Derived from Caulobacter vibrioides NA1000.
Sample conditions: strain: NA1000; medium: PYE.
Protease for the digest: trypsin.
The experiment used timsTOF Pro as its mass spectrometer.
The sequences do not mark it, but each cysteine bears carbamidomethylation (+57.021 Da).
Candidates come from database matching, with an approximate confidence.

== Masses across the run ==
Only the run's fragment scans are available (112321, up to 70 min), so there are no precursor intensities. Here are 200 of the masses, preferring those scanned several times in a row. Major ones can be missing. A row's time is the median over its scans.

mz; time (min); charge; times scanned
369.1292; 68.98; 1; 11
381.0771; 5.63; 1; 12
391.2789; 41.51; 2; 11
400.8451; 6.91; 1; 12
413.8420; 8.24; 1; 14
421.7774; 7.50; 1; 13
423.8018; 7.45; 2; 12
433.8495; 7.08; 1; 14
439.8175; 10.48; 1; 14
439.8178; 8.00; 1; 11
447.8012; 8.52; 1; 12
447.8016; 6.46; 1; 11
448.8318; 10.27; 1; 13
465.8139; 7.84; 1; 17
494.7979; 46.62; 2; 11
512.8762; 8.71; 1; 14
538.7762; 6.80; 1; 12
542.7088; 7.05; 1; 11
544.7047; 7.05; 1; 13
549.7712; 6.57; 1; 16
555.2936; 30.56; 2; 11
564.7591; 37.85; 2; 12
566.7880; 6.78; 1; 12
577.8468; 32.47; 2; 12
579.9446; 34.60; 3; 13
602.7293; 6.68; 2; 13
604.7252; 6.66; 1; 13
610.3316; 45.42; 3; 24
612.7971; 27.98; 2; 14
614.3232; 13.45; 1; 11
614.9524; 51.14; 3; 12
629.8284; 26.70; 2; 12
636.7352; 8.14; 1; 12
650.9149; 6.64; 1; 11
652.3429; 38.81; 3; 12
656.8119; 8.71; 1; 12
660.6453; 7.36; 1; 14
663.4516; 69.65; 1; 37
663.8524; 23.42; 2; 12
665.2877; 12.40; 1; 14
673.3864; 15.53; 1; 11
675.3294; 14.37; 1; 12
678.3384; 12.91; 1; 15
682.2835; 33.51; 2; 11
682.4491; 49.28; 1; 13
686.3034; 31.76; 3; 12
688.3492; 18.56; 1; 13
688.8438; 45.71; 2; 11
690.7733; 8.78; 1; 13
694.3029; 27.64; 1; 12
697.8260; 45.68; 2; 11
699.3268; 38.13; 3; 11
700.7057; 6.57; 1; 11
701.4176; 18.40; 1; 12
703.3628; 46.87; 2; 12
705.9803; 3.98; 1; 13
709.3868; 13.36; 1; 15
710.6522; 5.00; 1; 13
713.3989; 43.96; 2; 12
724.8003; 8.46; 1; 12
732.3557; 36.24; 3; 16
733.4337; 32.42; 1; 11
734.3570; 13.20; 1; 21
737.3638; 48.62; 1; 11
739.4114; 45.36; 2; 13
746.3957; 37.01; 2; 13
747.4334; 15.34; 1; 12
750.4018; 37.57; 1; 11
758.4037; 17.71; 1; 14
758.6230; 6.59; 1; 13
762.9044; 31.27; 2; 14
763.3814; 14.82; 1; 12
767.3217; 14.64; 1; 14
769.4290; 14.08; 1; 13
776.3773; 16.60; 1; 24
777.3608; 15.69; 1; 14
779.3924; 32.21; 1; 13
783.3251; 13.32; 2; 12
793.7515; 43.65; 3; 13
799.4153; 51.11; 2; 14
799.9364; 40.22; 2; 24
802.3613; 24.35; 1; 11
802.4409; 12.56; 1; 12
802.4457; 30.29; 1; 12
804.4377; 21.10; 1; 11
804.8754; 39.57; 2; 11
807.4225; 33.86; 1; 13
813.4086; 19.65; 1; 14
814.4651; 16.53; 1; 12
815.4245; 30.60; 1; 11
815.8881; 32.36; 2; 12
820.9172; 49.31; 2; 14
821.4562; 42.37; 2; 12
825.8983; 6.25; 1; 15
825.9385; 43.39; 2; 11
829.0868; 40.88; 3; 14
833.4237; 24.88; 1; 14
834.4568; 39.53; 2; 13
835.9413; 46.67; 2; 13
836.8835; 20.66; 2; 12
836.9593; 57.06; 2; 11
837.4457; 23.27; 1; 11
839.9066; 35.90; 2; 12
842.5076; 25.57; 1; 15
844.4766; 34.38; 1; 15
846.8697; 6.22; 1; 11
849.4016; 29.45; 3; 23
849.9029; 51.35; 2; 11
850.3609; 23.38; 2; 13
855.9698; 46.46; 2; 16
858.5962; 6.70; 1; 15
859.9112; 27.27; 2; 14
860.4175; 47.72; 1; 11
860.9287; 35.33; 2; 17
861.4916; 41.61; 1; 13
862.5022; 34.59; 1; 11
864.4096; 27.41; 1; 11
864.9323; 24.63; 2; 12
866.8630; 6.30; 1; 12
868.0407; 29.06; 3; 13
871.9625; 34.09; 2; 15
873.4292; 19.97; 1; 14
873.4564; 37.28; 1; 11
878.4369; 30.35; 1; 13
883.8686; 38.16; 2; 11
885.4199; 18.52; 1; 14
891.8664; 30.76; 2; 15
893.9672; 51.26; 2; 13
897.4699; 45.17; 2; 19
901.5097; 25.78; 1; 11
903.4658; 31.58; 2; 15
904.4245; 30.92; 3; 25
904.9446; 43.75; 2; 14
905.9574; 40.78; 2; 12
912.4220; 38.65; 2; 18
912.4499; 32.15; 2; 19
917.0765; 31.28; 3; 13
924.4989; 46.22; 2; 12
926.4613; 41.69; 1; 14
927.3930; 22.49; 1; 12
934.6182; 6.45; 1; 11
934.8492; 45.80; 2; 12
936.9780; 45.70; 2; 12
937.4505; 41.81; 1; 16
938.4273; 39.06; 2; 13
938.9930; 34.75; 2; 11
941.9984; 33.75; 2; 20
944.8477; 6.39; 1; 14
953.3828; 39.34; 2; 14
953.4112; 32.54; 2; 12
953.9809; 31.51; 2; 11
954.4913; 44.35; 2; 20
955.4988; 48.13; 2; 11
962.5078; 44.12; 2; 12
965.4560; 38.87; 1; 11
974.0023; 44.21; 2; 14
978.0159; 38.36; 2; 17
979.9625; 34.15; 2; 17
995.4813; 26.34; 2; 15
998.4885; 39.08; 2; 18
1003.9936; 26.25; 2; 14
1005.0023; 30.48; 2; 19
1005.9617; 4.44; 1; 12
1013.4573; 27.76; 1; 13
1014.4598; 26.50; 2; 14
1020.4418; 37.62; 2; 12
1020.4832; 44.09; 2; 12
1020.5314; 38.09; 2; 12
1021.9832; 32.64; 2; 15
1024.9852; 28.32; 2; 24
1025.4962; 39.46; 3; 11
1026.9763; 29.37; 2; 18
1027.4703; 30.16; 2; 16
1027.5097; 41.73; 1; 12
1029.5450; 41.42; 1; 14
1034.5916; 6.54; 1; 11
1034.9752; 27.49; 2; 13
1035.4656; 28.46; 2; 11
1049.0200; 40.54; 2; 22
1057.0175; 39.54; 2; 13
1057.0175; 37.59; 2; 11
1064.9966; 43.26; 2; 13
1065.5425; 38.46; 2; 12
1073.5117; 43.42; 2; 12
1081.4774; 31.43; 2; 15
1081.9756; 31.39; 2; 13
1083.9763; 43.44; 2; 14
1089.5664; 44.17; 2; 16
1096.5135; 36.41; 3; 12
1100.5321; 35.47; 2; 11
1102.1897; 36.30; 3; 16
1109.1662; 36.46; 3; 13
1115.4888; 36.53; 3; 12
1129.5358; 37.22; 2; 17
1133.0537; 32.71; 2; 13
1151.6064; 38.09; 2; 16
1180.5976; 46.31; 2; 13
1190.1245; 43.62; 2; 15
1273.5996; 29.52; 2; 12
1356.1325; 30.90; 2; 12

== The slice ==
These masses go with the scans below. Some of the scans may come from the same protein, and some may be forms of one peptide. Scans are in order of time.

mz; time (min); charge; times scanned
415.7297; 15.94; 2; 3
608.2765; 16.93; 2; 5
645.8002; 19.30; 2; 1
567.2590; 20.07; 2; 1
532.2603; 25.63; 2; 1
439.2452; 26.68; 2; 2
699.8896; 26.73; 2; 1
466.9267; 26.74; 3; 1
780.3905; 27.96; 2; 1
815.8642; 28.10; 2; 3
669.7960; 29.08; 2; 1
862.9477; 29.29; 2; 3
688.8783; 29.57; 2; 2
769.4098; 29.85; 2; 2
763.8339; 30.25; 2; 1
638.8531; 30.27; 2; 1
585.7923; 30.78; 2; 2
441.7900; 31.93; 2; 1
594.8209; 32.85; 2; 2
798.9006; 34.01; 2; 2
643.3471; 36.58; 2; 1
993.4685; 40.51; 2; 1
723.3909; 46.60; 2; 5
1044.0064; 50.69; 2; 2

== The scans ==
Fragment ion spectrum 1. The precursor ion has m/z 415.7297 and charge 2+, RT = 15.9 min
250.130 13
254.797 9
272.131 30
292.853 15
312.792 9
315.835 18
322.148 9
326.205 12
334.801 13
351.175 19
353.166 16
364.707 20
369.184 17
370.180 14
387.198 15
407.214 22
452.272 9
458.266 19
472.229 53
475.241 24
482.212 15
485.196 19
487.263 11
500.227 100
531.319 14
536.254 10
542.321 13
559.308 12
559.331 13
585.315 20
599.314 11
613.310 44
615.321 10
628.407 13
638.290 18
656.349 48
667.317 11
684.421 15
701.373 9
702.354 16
Marked peaks: 559.331 = y5, 272.131 = b2 +RD, 369.184 = b3 +P, 500.227 = b4 +M, 613.310 = b5 +L, 656.349 = y6-H2O, 351.175 = b3-H2O, 482.212 = b4-H2O, 667.317 = b6-NH3, 472.229 = a4, 585.315 = a5, 407.214 = p-NH3²⁺
First choice: RDPMLAK - leaning, 80%

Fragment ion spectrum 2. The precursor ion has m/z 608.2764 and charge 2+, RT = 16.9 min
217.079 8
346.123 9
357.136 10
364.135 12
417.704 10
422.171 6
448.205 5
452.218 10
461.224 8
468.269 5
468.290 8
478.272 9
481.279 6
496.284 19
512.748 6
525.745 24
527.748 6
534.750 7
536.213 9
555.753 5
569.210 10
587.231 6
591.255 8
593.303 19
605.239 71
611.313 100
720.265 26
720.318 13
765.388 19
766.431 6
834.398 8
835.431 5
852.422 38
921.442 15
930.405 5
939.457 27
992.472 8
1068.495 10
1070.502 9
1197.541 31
Marked peaks: 364.135 = y3 +SEE, 605.239 = y6 +PGS, 720.265 = y7 +D, 930.405 = y9 +PI, 496.284 = b4, 611.313 = b5 +D, 765.388 = b7 +PG, 852.422 = b8 +S, 939.457 = b9 +S, 1068.495 = b10 +E, 534.750 = b10²⁺, 346.123 = y3-H2O, 587.231 = y6-H2O, 478.272 = b4-H2O, 593.303 = b5-H2O, 417.704 = b8-H2O²⁺, 921.442 = b9-H2O, 461.224 = b9-H2O²⁺, 525.745 = b10-H2O²⁺, 468.290 = a4
First choice: ERPIDPGSSEE - confident, 99%

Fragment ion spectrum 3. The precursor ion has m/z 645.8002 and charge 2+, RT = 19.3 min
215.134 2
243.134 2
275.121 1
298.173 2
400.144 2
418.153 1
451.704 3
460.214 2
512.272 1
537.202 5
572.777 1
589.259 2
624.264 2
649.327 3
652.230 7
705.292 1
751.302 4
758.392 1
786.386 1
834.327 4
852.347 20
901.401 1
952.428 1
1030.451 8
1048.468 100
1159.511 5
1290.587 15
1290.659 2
Marked peaks: 400.144 = y3 +HDE, 537.202 = y4 +H, 652.230 = y5 +D, 751.302 = y6 +V, 852.347 = y7 +T, 1048.468 = y9 +PV, 589.259 = y10²⁺ +E, 243.134 = b2 +LE, 1030.451 = y9-H2O, 1290.587 = p, 512.272 = int PVTVD, 649.327 = int PVTVDH
First choice: LEPVTVDHHDE - confident, 99%

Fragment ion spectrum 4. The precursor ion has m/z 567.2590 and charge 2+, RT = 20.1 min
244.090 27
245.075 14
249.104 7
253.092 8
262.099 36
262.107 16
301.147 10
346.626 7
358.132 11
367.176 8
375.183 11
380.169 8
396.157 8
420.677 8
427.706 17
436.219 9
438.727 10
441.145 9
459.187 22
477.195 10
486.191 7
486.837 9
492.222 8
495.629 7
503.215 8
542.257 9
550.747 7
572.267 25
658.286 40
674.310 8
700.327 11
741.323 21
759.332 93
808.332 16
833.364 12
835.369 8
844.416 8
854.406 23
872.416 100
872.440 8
Marked peaks: 262.099 = y2 +QD, 375.183 = y3 +I, 833.364 = y7, 301.147 = b3 +DGK, 658.286 = b6 +PME, 759.332 = b7 +T, 380.169 = b7²⁺, 872.416 = b8 +I, 244.090 = y2-H2O, 245.075 = y2-NH3, 741.323 = b7-H2O, 854.406 = b8-H2O, 427.706 = b8-H2O²⁺, 492.222 = b9-NH3²⁺, 844.416 = a8, 459.187 = int PMET, 572.267 = int PMETI, 700.327 = int PMETIQ
First choice: DGKPMETIQD - leaning, 70%

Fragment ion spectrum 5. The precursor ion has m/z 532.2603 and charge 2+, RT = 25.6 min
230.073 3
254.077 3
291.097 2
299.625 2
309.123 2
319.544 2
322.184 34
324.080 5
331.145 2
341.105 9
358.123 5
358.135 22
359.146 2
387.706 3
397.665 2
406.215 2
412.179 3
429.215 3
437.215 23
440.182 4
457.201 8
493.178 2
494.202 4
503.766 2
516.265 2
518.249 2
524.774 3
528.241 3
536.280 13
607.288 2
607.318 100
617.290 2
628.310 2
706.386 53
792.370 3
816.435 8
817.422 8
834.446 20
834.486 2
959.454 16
Marked peaks: 322.184 = y2 +FR, 437.215 = y3 +D, 536.280 = y4 +V, 607.318 = y5 +A, 706.386 = y6 +V, 834.446 = y7 +Q, 230.073 = b2 +ND, 358.135 = b3 +Q, 457.201 = b4 +V, 528.241 = b5 +A, 816.435 = y7-H2O, 817.422 = y7-NH3, 341.105 = b3-NH3, 440.182 = b4-NH3
First choice: NDQVAVDFR - confident, 99%

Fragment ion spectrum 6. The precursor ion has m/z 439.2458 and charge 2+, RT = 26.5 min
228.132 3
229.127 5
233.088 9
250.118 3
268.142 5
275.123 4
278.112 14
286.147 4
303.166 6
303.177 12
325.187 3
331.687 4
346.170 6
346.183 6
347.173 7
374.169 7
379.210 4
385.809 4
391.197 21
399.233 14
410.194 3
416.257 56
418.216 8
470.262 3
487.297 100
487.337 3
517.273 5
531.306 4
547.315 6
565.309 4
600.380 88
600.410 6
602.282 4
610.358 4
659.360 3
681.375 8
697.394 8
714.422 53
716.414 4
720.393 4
Marked peaks: 303.177 = y3 +GAR, 416.257 = y4 +L, 487.297 = y5 +A, 600.380 = y6 +L, 714.422 = y7 +N, 278.112 = b2 +YN, 391.197 = b3 +L, 229.127 = y2-NH3, 286.147 = y3-NH3, 399.233 = y4-NH3, 697.394 = y7-NH3, 374.169 = b3-NH3, 250.118 = a2, 228.132 = int NL
First choice: YNLALGAR - confident, 99%

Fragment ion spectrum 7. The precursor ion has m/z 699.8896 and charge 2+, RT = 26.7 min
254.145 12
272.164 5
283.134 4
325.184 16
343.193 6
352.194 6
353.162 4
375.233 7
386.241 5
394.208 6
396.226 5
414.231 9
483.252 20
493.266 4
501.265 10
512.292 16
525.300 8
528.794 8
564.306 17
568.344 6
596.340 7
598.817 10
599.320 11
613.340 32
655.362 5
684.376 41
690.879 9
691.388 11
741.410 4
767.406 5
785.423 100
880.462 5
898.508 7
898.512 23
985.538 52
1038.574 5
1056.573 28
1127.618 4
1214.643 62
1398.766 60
Marked peaks: 375.233 = y3 +LSR, 512.292 = y4 +H, 613.340 = y5 +T, 684.376 = y6 +A, 785.423 = y7 +T, 898.512 = y8 +I, 985.538 = y9 +S, 493.266 = y9²⁺, 1056.573 = y10 +A, 528.794 = y10²⁺, 1127.618 = y11 +A, 564.306 = y11²⁺, 1214.643 = y12 +S, 343.193 = b4, 414.231 = b5 +A, 501.265 = b6 +S, 767.406 = y7-H2O, 1038.574 = y10-H2O, 598.817 = y12-H2O²⁺, 599.320 = y12-NH3²⁺, 655.362 = y13-H2O²⁺, 254.145 = b3-H2O, 325.184 = b4-H2O, 396.226 = b5-H2O, 483.252 = b6-H2O, 596.340 = b7-H2O, 386.241 = a5, 690.879 = p-H2O²⁺, 1398.766 = p, 352.194 = int THL
First choice: ALSAASITATHLSR - confident, 99%

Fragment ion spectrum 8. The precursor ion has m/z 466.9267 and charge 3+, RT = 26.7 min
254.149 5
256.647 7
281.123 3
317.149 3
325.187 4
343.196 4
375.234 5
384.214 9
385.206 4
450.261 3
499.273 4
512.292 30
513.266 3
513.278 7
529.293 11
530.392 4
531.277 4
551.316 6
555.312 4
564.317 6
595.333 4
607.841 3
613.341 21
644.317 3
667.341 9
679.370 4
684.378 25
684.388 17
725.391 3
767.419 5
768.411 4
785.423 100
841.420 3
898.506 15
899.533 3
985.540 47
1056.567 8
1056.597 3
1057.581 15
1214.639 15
Same neutral mass as scan 7, at another charge and at about the same time. Recurring here: that scan's y5, y6, y7, y8, y9, y10, y11²⁺ and y12.
Marked peaks: 375.234 = y3 +LSR, 512.292 = y4 +H, 256.647 = y4²⁺, 613.341 = y5 +T, 684.378 = y6 +A, 785.423 = y7 +T, 898.506 = y8 +I, 985.540 = y9 +S, 1056.567 = y10 +A, 564.317 = y11²⁺ +A, 1214.639 = y12 +S, 343.196 = b4, 595.333 = y5-H2O, 667.341 = y6-NH3, 767.419 = y7-H2O, 384.214 = y7-H2O²⁺, 555.312 = y11-H2O²⁺, 254.149 = b3-H2O, 325.187 = b4-H2O
First choice: ALSAASITATHLSR - confident, 99%

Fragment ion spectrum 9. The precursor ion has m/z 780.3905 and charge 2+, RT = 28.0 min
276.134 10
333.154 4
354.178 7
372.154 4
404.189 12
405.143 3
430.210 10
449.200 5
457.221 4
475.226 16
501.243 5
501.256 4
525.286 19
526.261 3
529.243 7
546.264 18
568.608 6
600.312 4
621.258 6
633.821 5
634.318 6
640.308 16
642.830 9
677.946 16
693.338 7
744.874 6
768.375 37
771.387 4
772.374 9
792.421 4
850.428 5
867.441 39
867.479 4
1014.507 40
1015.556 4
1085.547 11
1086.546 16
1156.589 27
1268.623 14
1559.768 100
Marked peaks: 525.286 = y4, 640.308 = y5 +D, 768.375 = y6 +Q, 867.441 = y7 +V, 1014.507 = y8 +F, 1085.547 = y9 +A, 1156.589 = y10 +A, 642.830 = y11²⁺ +Q, 744.874 = y13²⁺ +GF, 276.134 = b3 +AGF, 404.189 = b4 +Q, 475.226 = b5 +A, 546.264 = b6 +A, 693.338 = b7 +F, 850.428 = y7-NH3, 633.821 = y11-H2O²⁺, 634.318 = y11-NH3²⁺, 457.221 = b5-H2O, 529.243 = b6-NH3, 771.387 = p-H2O²⁺, 1559.768 = p, 333.154 = int GFQ
First choice: AGFQAAFVQDNHVR - confident, 99%

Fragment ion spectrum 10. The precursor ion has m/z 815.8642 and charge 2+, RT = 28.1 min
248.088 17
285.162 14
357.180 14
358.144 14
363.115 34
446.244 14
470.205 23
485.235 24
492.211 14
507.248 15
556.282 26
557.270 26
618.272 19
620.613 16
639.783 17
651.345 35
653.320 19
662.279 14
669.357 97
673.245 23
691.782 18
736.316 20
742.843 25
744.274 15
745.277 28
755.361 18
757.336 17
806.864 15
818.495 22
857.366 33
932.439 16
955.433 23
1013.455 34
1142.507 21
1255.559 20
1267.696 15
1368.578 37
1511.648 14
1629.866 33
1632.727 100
Marked peaks: 673.245 = y6, 744.274 = y7 +A, 857.366 = y8 +I, 1013.455 = y10 +GV, 1255.559 = y12 +NQ, 618.272 = b5, 1368.578 = y13-H2O, 757.336 = b7-NH3, 806.864 = p-H2O²⁺
First choice: MLMNQGVIASHDGEE - fairly confident, 90%

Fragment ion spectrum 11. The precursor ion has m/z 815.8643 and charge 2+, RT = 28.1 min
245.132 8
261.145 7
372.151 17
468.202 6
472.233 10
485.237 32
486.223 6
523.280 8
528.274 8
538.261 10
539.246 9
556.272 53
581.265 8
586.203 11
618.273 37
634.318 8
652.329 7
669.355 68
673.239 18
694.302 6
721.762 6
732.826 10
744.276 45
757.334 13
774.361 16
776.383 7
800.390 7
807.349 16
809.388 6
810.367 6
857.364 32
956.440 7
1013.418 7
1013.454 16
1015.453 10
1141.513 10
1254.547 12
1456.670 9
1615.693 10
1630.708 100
The same precursor as scan 10 and at about the same time. Shared peaks include scan 10's b5, y6, y7, y8 and y10.
Marked peaks: 586.203 = y5, 673.239 = y6 +S, 744.276 = y7 +A, 857.364 = y8 +I, 956.440 = y9 +V, 1013.454 = y10 +G, 1141.513 = y11 +Q, 245.132 = b2 +ML, 618.273 = b5 +MNQ, 774.361 = b7 +GV, 757.334 = b7-NH3, 807.349 = p-NH3²⁺, 1630.708 = p
First choice: MLMNQGVIASHDGEE - confident, 99%

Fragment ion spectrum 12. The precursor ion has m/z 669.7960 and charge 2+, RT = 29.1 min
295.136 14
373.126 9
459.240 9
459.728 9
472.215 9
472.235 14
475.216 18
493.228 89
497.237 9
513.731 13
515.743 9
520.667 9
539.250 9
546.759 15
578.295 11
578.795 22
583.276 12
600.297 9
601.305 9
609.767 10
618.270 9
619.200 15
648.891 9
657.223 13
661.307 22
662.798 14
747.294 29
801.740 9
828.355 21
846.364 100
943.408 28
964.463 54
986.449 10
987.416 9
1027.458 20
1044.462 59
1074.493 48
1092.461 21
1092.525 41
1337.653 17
Marked peaks: 493.228 = y4, 964.463 = y8, 1092.525 = y9 +Q, 546.759 = y9²⁺, 619.200 = b5, 747.294 = b6 +K, 846.364 = b7 +V, 943.408 = b8 +P, 472.215 = b8²⁺, 1044.462 = b9 +T, 475.216 = y4-H2O, 1074.493 = y9-H2O, 828.355 = b7-H2O, 513.731 = b9-H2O²⁺, 472.235 = int EDKV
First choice: DMQEDKVPTFE - confident, 99%

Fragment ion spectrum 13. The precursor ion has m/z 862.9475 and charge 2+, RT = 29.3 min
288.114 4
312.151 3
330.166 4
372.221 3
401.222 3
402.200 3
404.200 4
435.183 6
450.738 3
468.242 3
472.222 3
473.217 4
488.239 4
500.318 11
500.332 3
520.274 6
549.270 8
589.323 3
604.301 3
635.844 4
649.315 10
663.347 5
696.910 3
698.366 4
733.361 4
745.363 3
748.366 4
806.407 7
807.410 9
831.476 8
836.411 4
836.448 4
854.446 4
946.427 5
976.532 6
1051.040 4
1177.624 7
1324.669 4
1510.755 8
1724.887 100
Marked peaks: 500.318 = y4, 831.476 = y7 +SIM, 1177.624 = y11, 589.323 = y11²⁺, 698.366 = y13²⁺ +AF, 1510.755 = y14 +D, 806.407 = y15²⁺ +T, 330.166 = b3 +LTD, 649.315 = b6 +AFT, 312.151 = b3-H2O, 854.446 = p-NH3²⁺, 1724.887 = p
First choice: LTDAFTTGSSIMPQKK - confident, 99%

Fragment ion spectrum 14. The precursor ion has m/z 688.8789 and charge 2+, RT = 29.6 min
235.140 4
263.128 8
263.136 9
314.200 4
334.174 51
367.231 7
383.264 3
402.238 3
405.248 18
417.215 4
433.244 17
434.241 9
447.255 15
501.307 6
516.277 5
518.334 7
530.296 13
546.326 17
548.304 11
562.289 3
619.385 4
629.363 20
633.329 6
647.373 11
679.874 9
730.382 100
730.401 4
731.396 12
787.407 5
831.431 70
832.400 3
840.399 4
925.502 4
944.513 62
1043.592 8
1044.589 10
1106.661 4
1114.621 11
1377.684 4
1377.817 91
Marked peaks: 562.289 = y6, 633.329 = y7 +A, 730.382 = y8 +P, 831.431 = y9 +T, 944.513 = y10 +L, 1043.592 = y11 +V, 1114.621 = y12 +A, 263.136 = b2 +VY, 334.174 = b3 +A, 433.244 = b4 +V, 546.326 = b5 +L, 647.373 = b6 +T, 629.363 = b6-H2O, 235.140 = a2, 405.248 = a4, 518.334 = a5, 679.874 = p-H2O²⁺, 447.255 = int YAVL, 1044.589 = y11 isotope
First choice: VYAVLTPAASAASR - confident, 99%

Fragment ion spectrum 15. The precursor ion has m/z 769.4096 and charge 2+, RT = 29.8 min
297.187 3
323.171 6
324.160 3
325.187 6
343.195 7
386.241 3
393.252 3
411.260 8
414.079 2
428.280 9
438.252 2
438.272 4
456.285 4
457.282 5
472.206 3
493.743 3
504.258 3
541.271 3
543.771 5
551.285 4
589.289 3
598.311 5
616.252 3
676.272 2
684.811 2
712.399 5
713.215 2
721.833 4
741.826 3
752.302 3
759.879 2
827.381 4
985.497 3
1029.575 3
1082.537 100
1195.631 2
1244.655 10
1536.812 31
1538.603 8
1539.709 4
Marked peaks: 504.258 = y4, 985.497 = y9, 1082.537 = y10 +P, 1195.631 = y11 +L, 598.311 = y11²⁺, 343.195 = b4, 456.285 = b5 +L, 325.187 = b4-H2O, 438.272 = b5-H2O, 323.171 = int PPGA, 411.260 = int SILP
First choice: AASILPPGAQQPTMR - leaning, 80%

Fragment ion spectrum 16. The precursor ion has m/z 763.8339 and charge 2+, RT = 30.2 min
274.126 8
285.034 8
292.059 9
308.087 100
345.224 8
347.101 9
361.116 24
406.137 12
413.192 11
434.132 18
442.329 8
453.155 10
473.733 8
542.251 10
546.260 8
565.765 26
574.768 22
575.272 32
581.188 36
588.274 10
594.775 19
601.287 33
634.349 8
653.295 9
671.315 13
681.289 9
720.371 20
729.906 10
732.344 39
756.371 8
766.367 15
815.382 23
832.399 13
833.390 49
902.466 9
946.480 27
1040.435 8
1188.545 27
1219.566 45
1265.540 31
Marked peaks: 308.087 = y2 +CE, 581.188 = y5 +SDA, 413.192 = b4, 732.344 = b7 +GYV, 833.390 = b8 +T, 946.480 = b9 +L, 473.733 = b9²⁺, 574.768 = b11²⁺ +SD, 1219.566 = b12 +A, 361.116 = y3-H2O, 815.382 = b8-H2O, 565.765 = b11-H2O²⁺, 601.287 = b12-H2O²⁺, 681.289 = b13-H2O²⁺, 347.101 = int DAC, 434.132 = int SDAC
First choice: GFAHGYVTLSDACE - leaning, 80%

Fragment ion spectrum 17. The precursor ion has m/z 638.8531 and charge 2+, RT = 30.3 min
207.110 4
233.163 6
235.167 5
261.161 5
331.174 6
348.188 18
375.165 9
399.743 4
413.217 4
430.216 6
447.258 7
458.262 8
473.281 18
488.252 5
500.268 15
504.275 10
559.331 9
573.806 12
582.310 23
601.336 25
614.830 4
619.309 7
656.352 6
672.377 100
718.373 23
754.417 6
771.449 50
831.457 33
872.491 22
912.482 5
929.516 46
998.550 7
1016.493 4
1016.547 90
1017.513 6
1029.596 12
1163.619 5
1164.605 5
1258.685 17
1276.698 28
Marked peaks: 473.281 = y4, 601.336 = y5 +Q, 672.377 = y6 +A, 771.449 = y7 +V, 872.491 = y8 +T, 929.516 = y9 +G, 1016.547 = y10 +S, 1163.619 = y11 +F, 582.310 = y11²⁺, 261.161 = b2 +LF, 348.188 = b3 +S, 754.417 = y7-NH3, 912.482 = y9-NH3, 998.550 = y10-H2O, 500.268 = y10-NH3²⁺, 573.806 = y11-NH3²⁺, 488.252 = b5-H2O, 233.163 = a2, 1276.698 = p
First choice: LFSGTVAQNIAR - confident, 99%

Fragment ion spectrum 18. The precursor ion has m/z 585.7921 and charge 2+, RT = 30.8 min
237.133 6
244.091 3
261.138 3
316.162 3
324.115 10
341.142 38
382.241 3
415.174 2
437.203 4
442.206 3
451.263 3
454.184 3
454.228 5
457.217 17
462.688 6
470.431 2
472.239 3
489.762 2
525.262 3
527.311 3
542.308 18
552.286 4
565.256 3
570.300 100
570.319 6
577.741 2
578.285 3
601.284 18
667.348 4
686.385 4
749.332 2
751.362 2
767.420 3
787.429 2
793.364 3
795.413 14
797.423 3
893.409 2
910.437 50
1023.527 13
Marked peaks: 601.284 = y5, 237.133 = b2 +HV, 457.217 = b4 +GY, 570.300 = b5 +L, 667.348 = b6 +P, 795.413 = b7 +Q, 910.437 = b8 +D, 1023.527 = b9 +I, 552.286 = b5-H2O, 893.409 = b8-NH3, 542.308 = a5, 767.420 = a7, 244.091 = int QD, 341.142 = int PQD, 454.228 = int LPQD
First choice: HVGYLPQDIE - confident, 99%

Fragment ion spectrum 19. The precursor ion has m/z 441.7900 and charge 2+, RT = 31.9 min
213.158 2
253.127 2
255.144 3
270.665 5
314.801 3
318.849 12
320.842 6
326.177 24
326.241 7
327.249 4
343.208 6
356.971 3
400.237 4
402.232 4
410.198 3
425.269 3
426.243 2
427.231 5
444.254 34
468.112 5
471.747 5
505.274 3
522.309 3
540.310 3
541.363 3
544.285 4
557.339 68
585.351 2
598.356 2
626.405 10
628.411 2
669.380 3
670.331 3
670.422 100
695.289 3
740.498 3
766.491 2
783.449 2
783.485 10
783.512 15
Marked peaks: 343.208 = y3 +PAR, 444.254 = y4 +T, 557.339 = y5 +I, 670.422 = y6 +L, 783.512 = y7 +L, 213.158 = b2 +VL, 326.241 = b3 +L, 326.177 = y3-NH3, 426.243 = y4-H2O, 427.231 = y4-NH3, 540.310 = y5-NH3, 766.491 = y7-NH3
First choice: VLLITPAR - confident, 99%

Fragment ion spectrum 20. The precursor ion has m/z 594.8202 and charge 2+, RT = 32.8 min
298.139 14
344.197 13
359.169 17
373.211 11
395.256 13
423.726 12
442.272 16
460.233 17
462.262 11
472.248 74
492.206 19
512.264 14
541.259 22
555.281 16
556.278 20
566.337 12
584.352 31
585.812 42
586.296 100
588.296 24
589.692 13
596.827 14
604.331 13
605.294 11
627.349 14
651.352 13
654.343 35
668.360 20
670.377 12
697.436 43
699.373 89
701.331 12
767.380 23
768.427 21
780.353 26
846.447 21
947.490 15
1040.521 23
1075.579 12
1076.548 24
Marked peaks: 472.248 = y4, 586.296 = y5 +N, 699.373 = y6 +L, 846.447 = y7 +F, 423.726 = y7²⁺, 947.490 = y8 +T, 585.812 = p-H2O²⁺, 298.139 = int PEA
First choice: IGATFLNPEAR - confident, 99%

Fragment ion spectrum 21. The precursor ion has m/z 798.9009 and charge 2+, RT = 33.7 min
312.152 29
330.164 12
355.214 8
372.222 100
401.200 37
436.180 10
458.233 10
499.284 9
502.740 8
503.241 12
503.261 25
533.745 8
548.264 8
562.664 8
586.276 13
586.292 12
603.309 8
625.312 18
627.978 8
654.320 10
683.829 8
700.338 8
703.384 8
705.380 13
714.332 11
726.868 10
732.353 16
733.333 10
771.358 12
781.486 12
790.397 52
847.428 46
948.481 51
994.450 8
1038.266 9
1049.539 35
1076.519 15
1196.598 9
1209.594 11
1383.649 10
Compared with scan 13, this peptide measures about 128.09 Da lighter. Recurring here: scan 13's b3. Shifted by that mass: scan 13's y4 to 372.222 (y3 here), y7 to 703.384 (y6 here), y11 to 1049.539 (y10 here).
Marked peaks: 372.222 = y3 +PQK, 503.261 = y4 +M, 703.384 = y6 +SI, 790.397 = y7 +S, 847.428 = y8 +G, 948.481 = y9 +T, 1049.539 = y10 +T, 1196.598 = y11 +F, 330.164 = b3 +LTD, 401.200 = b4 +A, 548.264 = b5 +F, 625.312 = y12-H2O²⁺, 312.152 = b3-H2O, 732.353 = b7-H2O, 1076.519 = b11-H2O
First choice: LTDAFTTGSSIMPQK - confident, 99%

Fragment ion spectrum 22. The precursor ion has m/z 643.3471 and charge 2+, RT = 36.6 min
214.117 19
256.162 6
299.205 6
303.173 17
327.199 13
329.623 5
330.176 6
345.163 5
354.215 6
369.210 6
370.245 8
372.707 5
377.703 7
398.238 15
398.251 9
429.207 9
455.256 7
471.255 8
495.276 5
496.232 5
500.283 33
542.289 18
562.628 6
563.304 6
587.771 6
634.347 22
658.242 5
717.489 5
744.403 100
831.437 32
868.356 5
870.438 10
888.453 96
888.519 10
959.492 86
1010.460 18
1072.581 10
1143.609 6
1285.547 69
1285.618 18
Marked peaks: 500.283 = y4, 744.403 = y6 +PF, 372.707 = y6²⁺, 831.437 = y7 +S, 888.453 = y8 +G, 959.492 = y9 +A, 1072.581 = y10 +L, 1143.609 = y11 +A, 214.117 = b3 +AAA, 327.199 = b4 +L, 398.238 = b5 +A, 455.256 = b6 +G, 542.289 = b7 +S, 870.438 = y8-H2O, 563.304 = y11-H2O²⁺, 299.205 = a4, 370.245 = a5, 634.347 = p-H2O²⁺
First choice: AAALAGSPFPIDR - confident, 99%

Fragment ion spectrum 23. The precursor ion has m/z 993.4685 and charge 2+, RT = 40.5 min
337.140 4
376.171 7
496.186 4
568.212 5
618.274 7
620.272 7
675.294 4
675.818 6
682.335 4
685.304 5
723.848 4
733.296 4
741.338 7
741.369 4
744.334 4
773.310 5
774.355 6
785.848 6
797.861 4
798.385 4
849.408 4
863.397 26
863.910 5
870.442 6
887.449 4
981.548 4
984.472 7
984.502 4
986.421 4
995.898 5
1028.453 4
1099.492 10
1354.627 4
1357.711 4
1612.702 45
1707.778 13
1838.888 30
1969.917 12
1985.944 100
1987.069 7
Relative to scan 11, the neutral mass is about 355.21 Da heavier. The peaks in common include that scan's b5 and b7. Moved by the same mass: that scan's y6 to 1028.453 (y9 here), y7 to 1099.492 (y10 here).
Marked peaks: 1028.453 = y9, 1099.492 = y10 +A, 376.171 = b3 +MLM, 618.274 = b5 +NQ, 675.294 = b6 +G, 774.355 = b7 +V, 887.449 = b8 +I, 1354.627 = b13, 1612.702 = b15 +EE, 863.397 = b16²⁺ +I, 1838.888 = b17 +L, 797.861 = b15-H2O²⁺, 1707.778 = b16-H2O, 984.472 = p-H2O²⁺
First choice: MLMNQGVIASHDGEEILE - confident, 99%

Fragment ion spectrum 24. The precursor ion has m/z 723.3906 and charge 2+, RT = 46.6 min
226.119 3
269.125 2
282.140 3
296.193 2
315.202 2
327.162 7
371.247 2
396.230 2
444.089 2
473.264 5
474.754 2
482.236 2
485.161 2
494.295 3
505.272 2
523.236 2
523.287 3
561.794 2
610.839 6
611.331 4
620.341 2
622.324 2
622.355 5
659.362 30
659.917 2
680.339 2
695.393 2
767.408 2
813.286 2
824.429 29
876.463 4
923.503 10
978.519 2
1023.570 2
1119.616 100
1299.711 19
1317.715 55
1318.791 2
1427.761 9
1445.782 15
Marked peaks: 315.202 = y3 +APK, 620.341 = y6 +FSA, 767.408 = y7 +F, 824.429 = y8 +G, 923.503 = y9 +V, 1119.616 = y11 +PV, 610.839 = y12²⁺ +T, 1317.715 = y13 +P, 659.362 = y13²⁺, 226.119 = b3 +GAP, 327.162 = b4 +T, 523.287 = b6 +PV, 622.355 = b7 +V, 1299.711 = y13-H2O, 505.272 = b6-H2O, 1445.782 = p, 494.295 = int PTPVV
First choice: GAPTPVVGFFSAAPK - confident, 99%

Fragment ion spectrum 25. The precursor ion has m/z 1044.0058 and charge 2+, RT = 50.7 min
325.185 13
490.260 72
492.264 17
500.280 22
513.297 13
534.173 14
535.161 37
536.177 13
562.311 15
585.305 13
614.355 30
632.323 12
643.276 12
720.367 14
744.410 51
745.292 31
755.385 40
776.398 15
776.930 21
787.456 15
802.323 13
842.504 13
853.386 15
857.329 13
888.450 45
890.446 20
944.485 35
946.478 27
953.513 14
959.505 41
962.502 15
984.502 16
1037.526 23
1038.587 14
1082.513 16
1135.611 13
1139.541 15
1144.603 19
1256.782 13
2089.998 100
Relative to scan 22, this peptide measures about 801.32 Da heavier. Shared peaks include scan 22's y4, y6, y8 and y9.
Marked peaks: 500.280 = y4, 744.410 = y6 +PF, 888.450 = y8 +GS, 959.505 = y9 +A, 776.930 = y16²⁺, 535.161 = b4, 745.292 = b6 +PL, 802.323 = b7 +G
First choice: MNECPLGAAALAGSPFPIDR - fairly confident, 90%

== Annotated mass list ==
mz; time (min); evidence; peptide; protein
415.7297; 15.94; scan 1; RDPMLAK (uncertain); rsaD, if the peptide is right
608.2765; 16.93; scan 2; ERPIDPGSSEE; pal
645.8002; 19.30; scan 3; LEPVTVDHHDE; Ribosomal-protein-alanine acetyltransferase (A0A0H3C652)
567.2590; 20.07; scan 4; DGKPMETIQD (uncertain); nuoN, if the peptide is right
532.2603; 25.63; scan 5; NDQVAVDFR; argH
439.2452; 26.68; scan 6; YNLALGAR; pal
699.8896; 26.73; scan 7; ALSAASITATHLSR; argH
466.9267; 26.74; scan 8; ALSAASITATHLSR; argH
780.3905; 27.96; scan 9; AGFQAAFVQDNHVR; dTDP-4-dehydrorhamnose 3,5-epimerase (A0A0H3CD10)
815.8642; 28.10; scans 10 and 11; MLMNQGVIASHDGEE; argH
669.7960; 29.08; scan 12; DMQEDKVPTFE; argH
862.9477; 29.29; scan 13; LTDAFTTGSSIMPQKK; argH
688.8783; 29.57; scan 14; VYAVLTPAASAASR; argH
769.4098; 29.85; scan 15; AASILPPGAQQPTMR (uncertain); rsaD, if the peptide is right
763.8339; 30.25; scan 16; GFAHGYVTLSDACE (uncertain); dTDP-4-dehydrorhamnose 3,5-epimerase (A0A0H3CD10), if the peptide is right
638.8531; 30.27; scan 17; LFSGTVAQNIAR; rsaD
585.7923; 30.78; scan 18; HVGYLPQDIE; rsaD
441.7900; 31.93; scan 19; VLLITPAR; dTDP-4-dehydrorhamnose 3,5-epimerase (A0A0H3CD10)
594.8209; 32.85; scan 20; IGATFLNPEAR; Ribosomal-protein-alanine acetyltransferase (A0A0H3C652)
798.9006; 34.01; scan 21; LTDAFTTGSSIMPQK; argH
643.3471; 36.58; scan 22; AAALAGSPFPIDR; argH
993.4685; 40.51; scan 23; MLMNQGVIASHDGEEILE; argH
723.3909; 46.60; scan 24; GAPTPVVGFFSAAPK; nuoN
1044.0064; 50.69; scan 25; MNECPLGAAALAGSPFPIDR; argH

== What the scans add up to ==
- Scans 2 and 6: 2 peptides of Peptidoglycan-associated lipoprotein (pal, A0A0H3CC28). These scans cover residues 127-134 and 161-171 of its 188 residues.
- Scans 3 and 20: 2 peptides of Ribosomal-protein-alanine acetyltransferase (CCNA_00727, A0A0H3C652). These scans cover residues 16-26 and 97-107 of its 198 residues.
- Scans 5, 7, 8, 10, 11, 12, 13, 14, 21, 22, 23 and 25: 10 peptides of Argininosuccinate lyase (argH, Q9A683). These scans cover residues 41-58, 107-115, 187-206, 235-248, 266-281, 317-327 and 419-432 of its 455 residues.
- Scans 9 and 19: 2 peptides of dTDP-4-dehydrorhamnose 3,5-epimerase (CCNA_03748, A0A0H3CD10). These scans cover residues 11-18 and 38-51 of its 185 residues. Scan 16 may belong here too.
- Scans 17 and 18: 2 peptides of Type I protein secretion ATP-binding protein RsaD (rsaD, A0A0H3C5F7). These scans cover residues 406-427 of its 578 residues. Scans 1 and 15 may belong here too.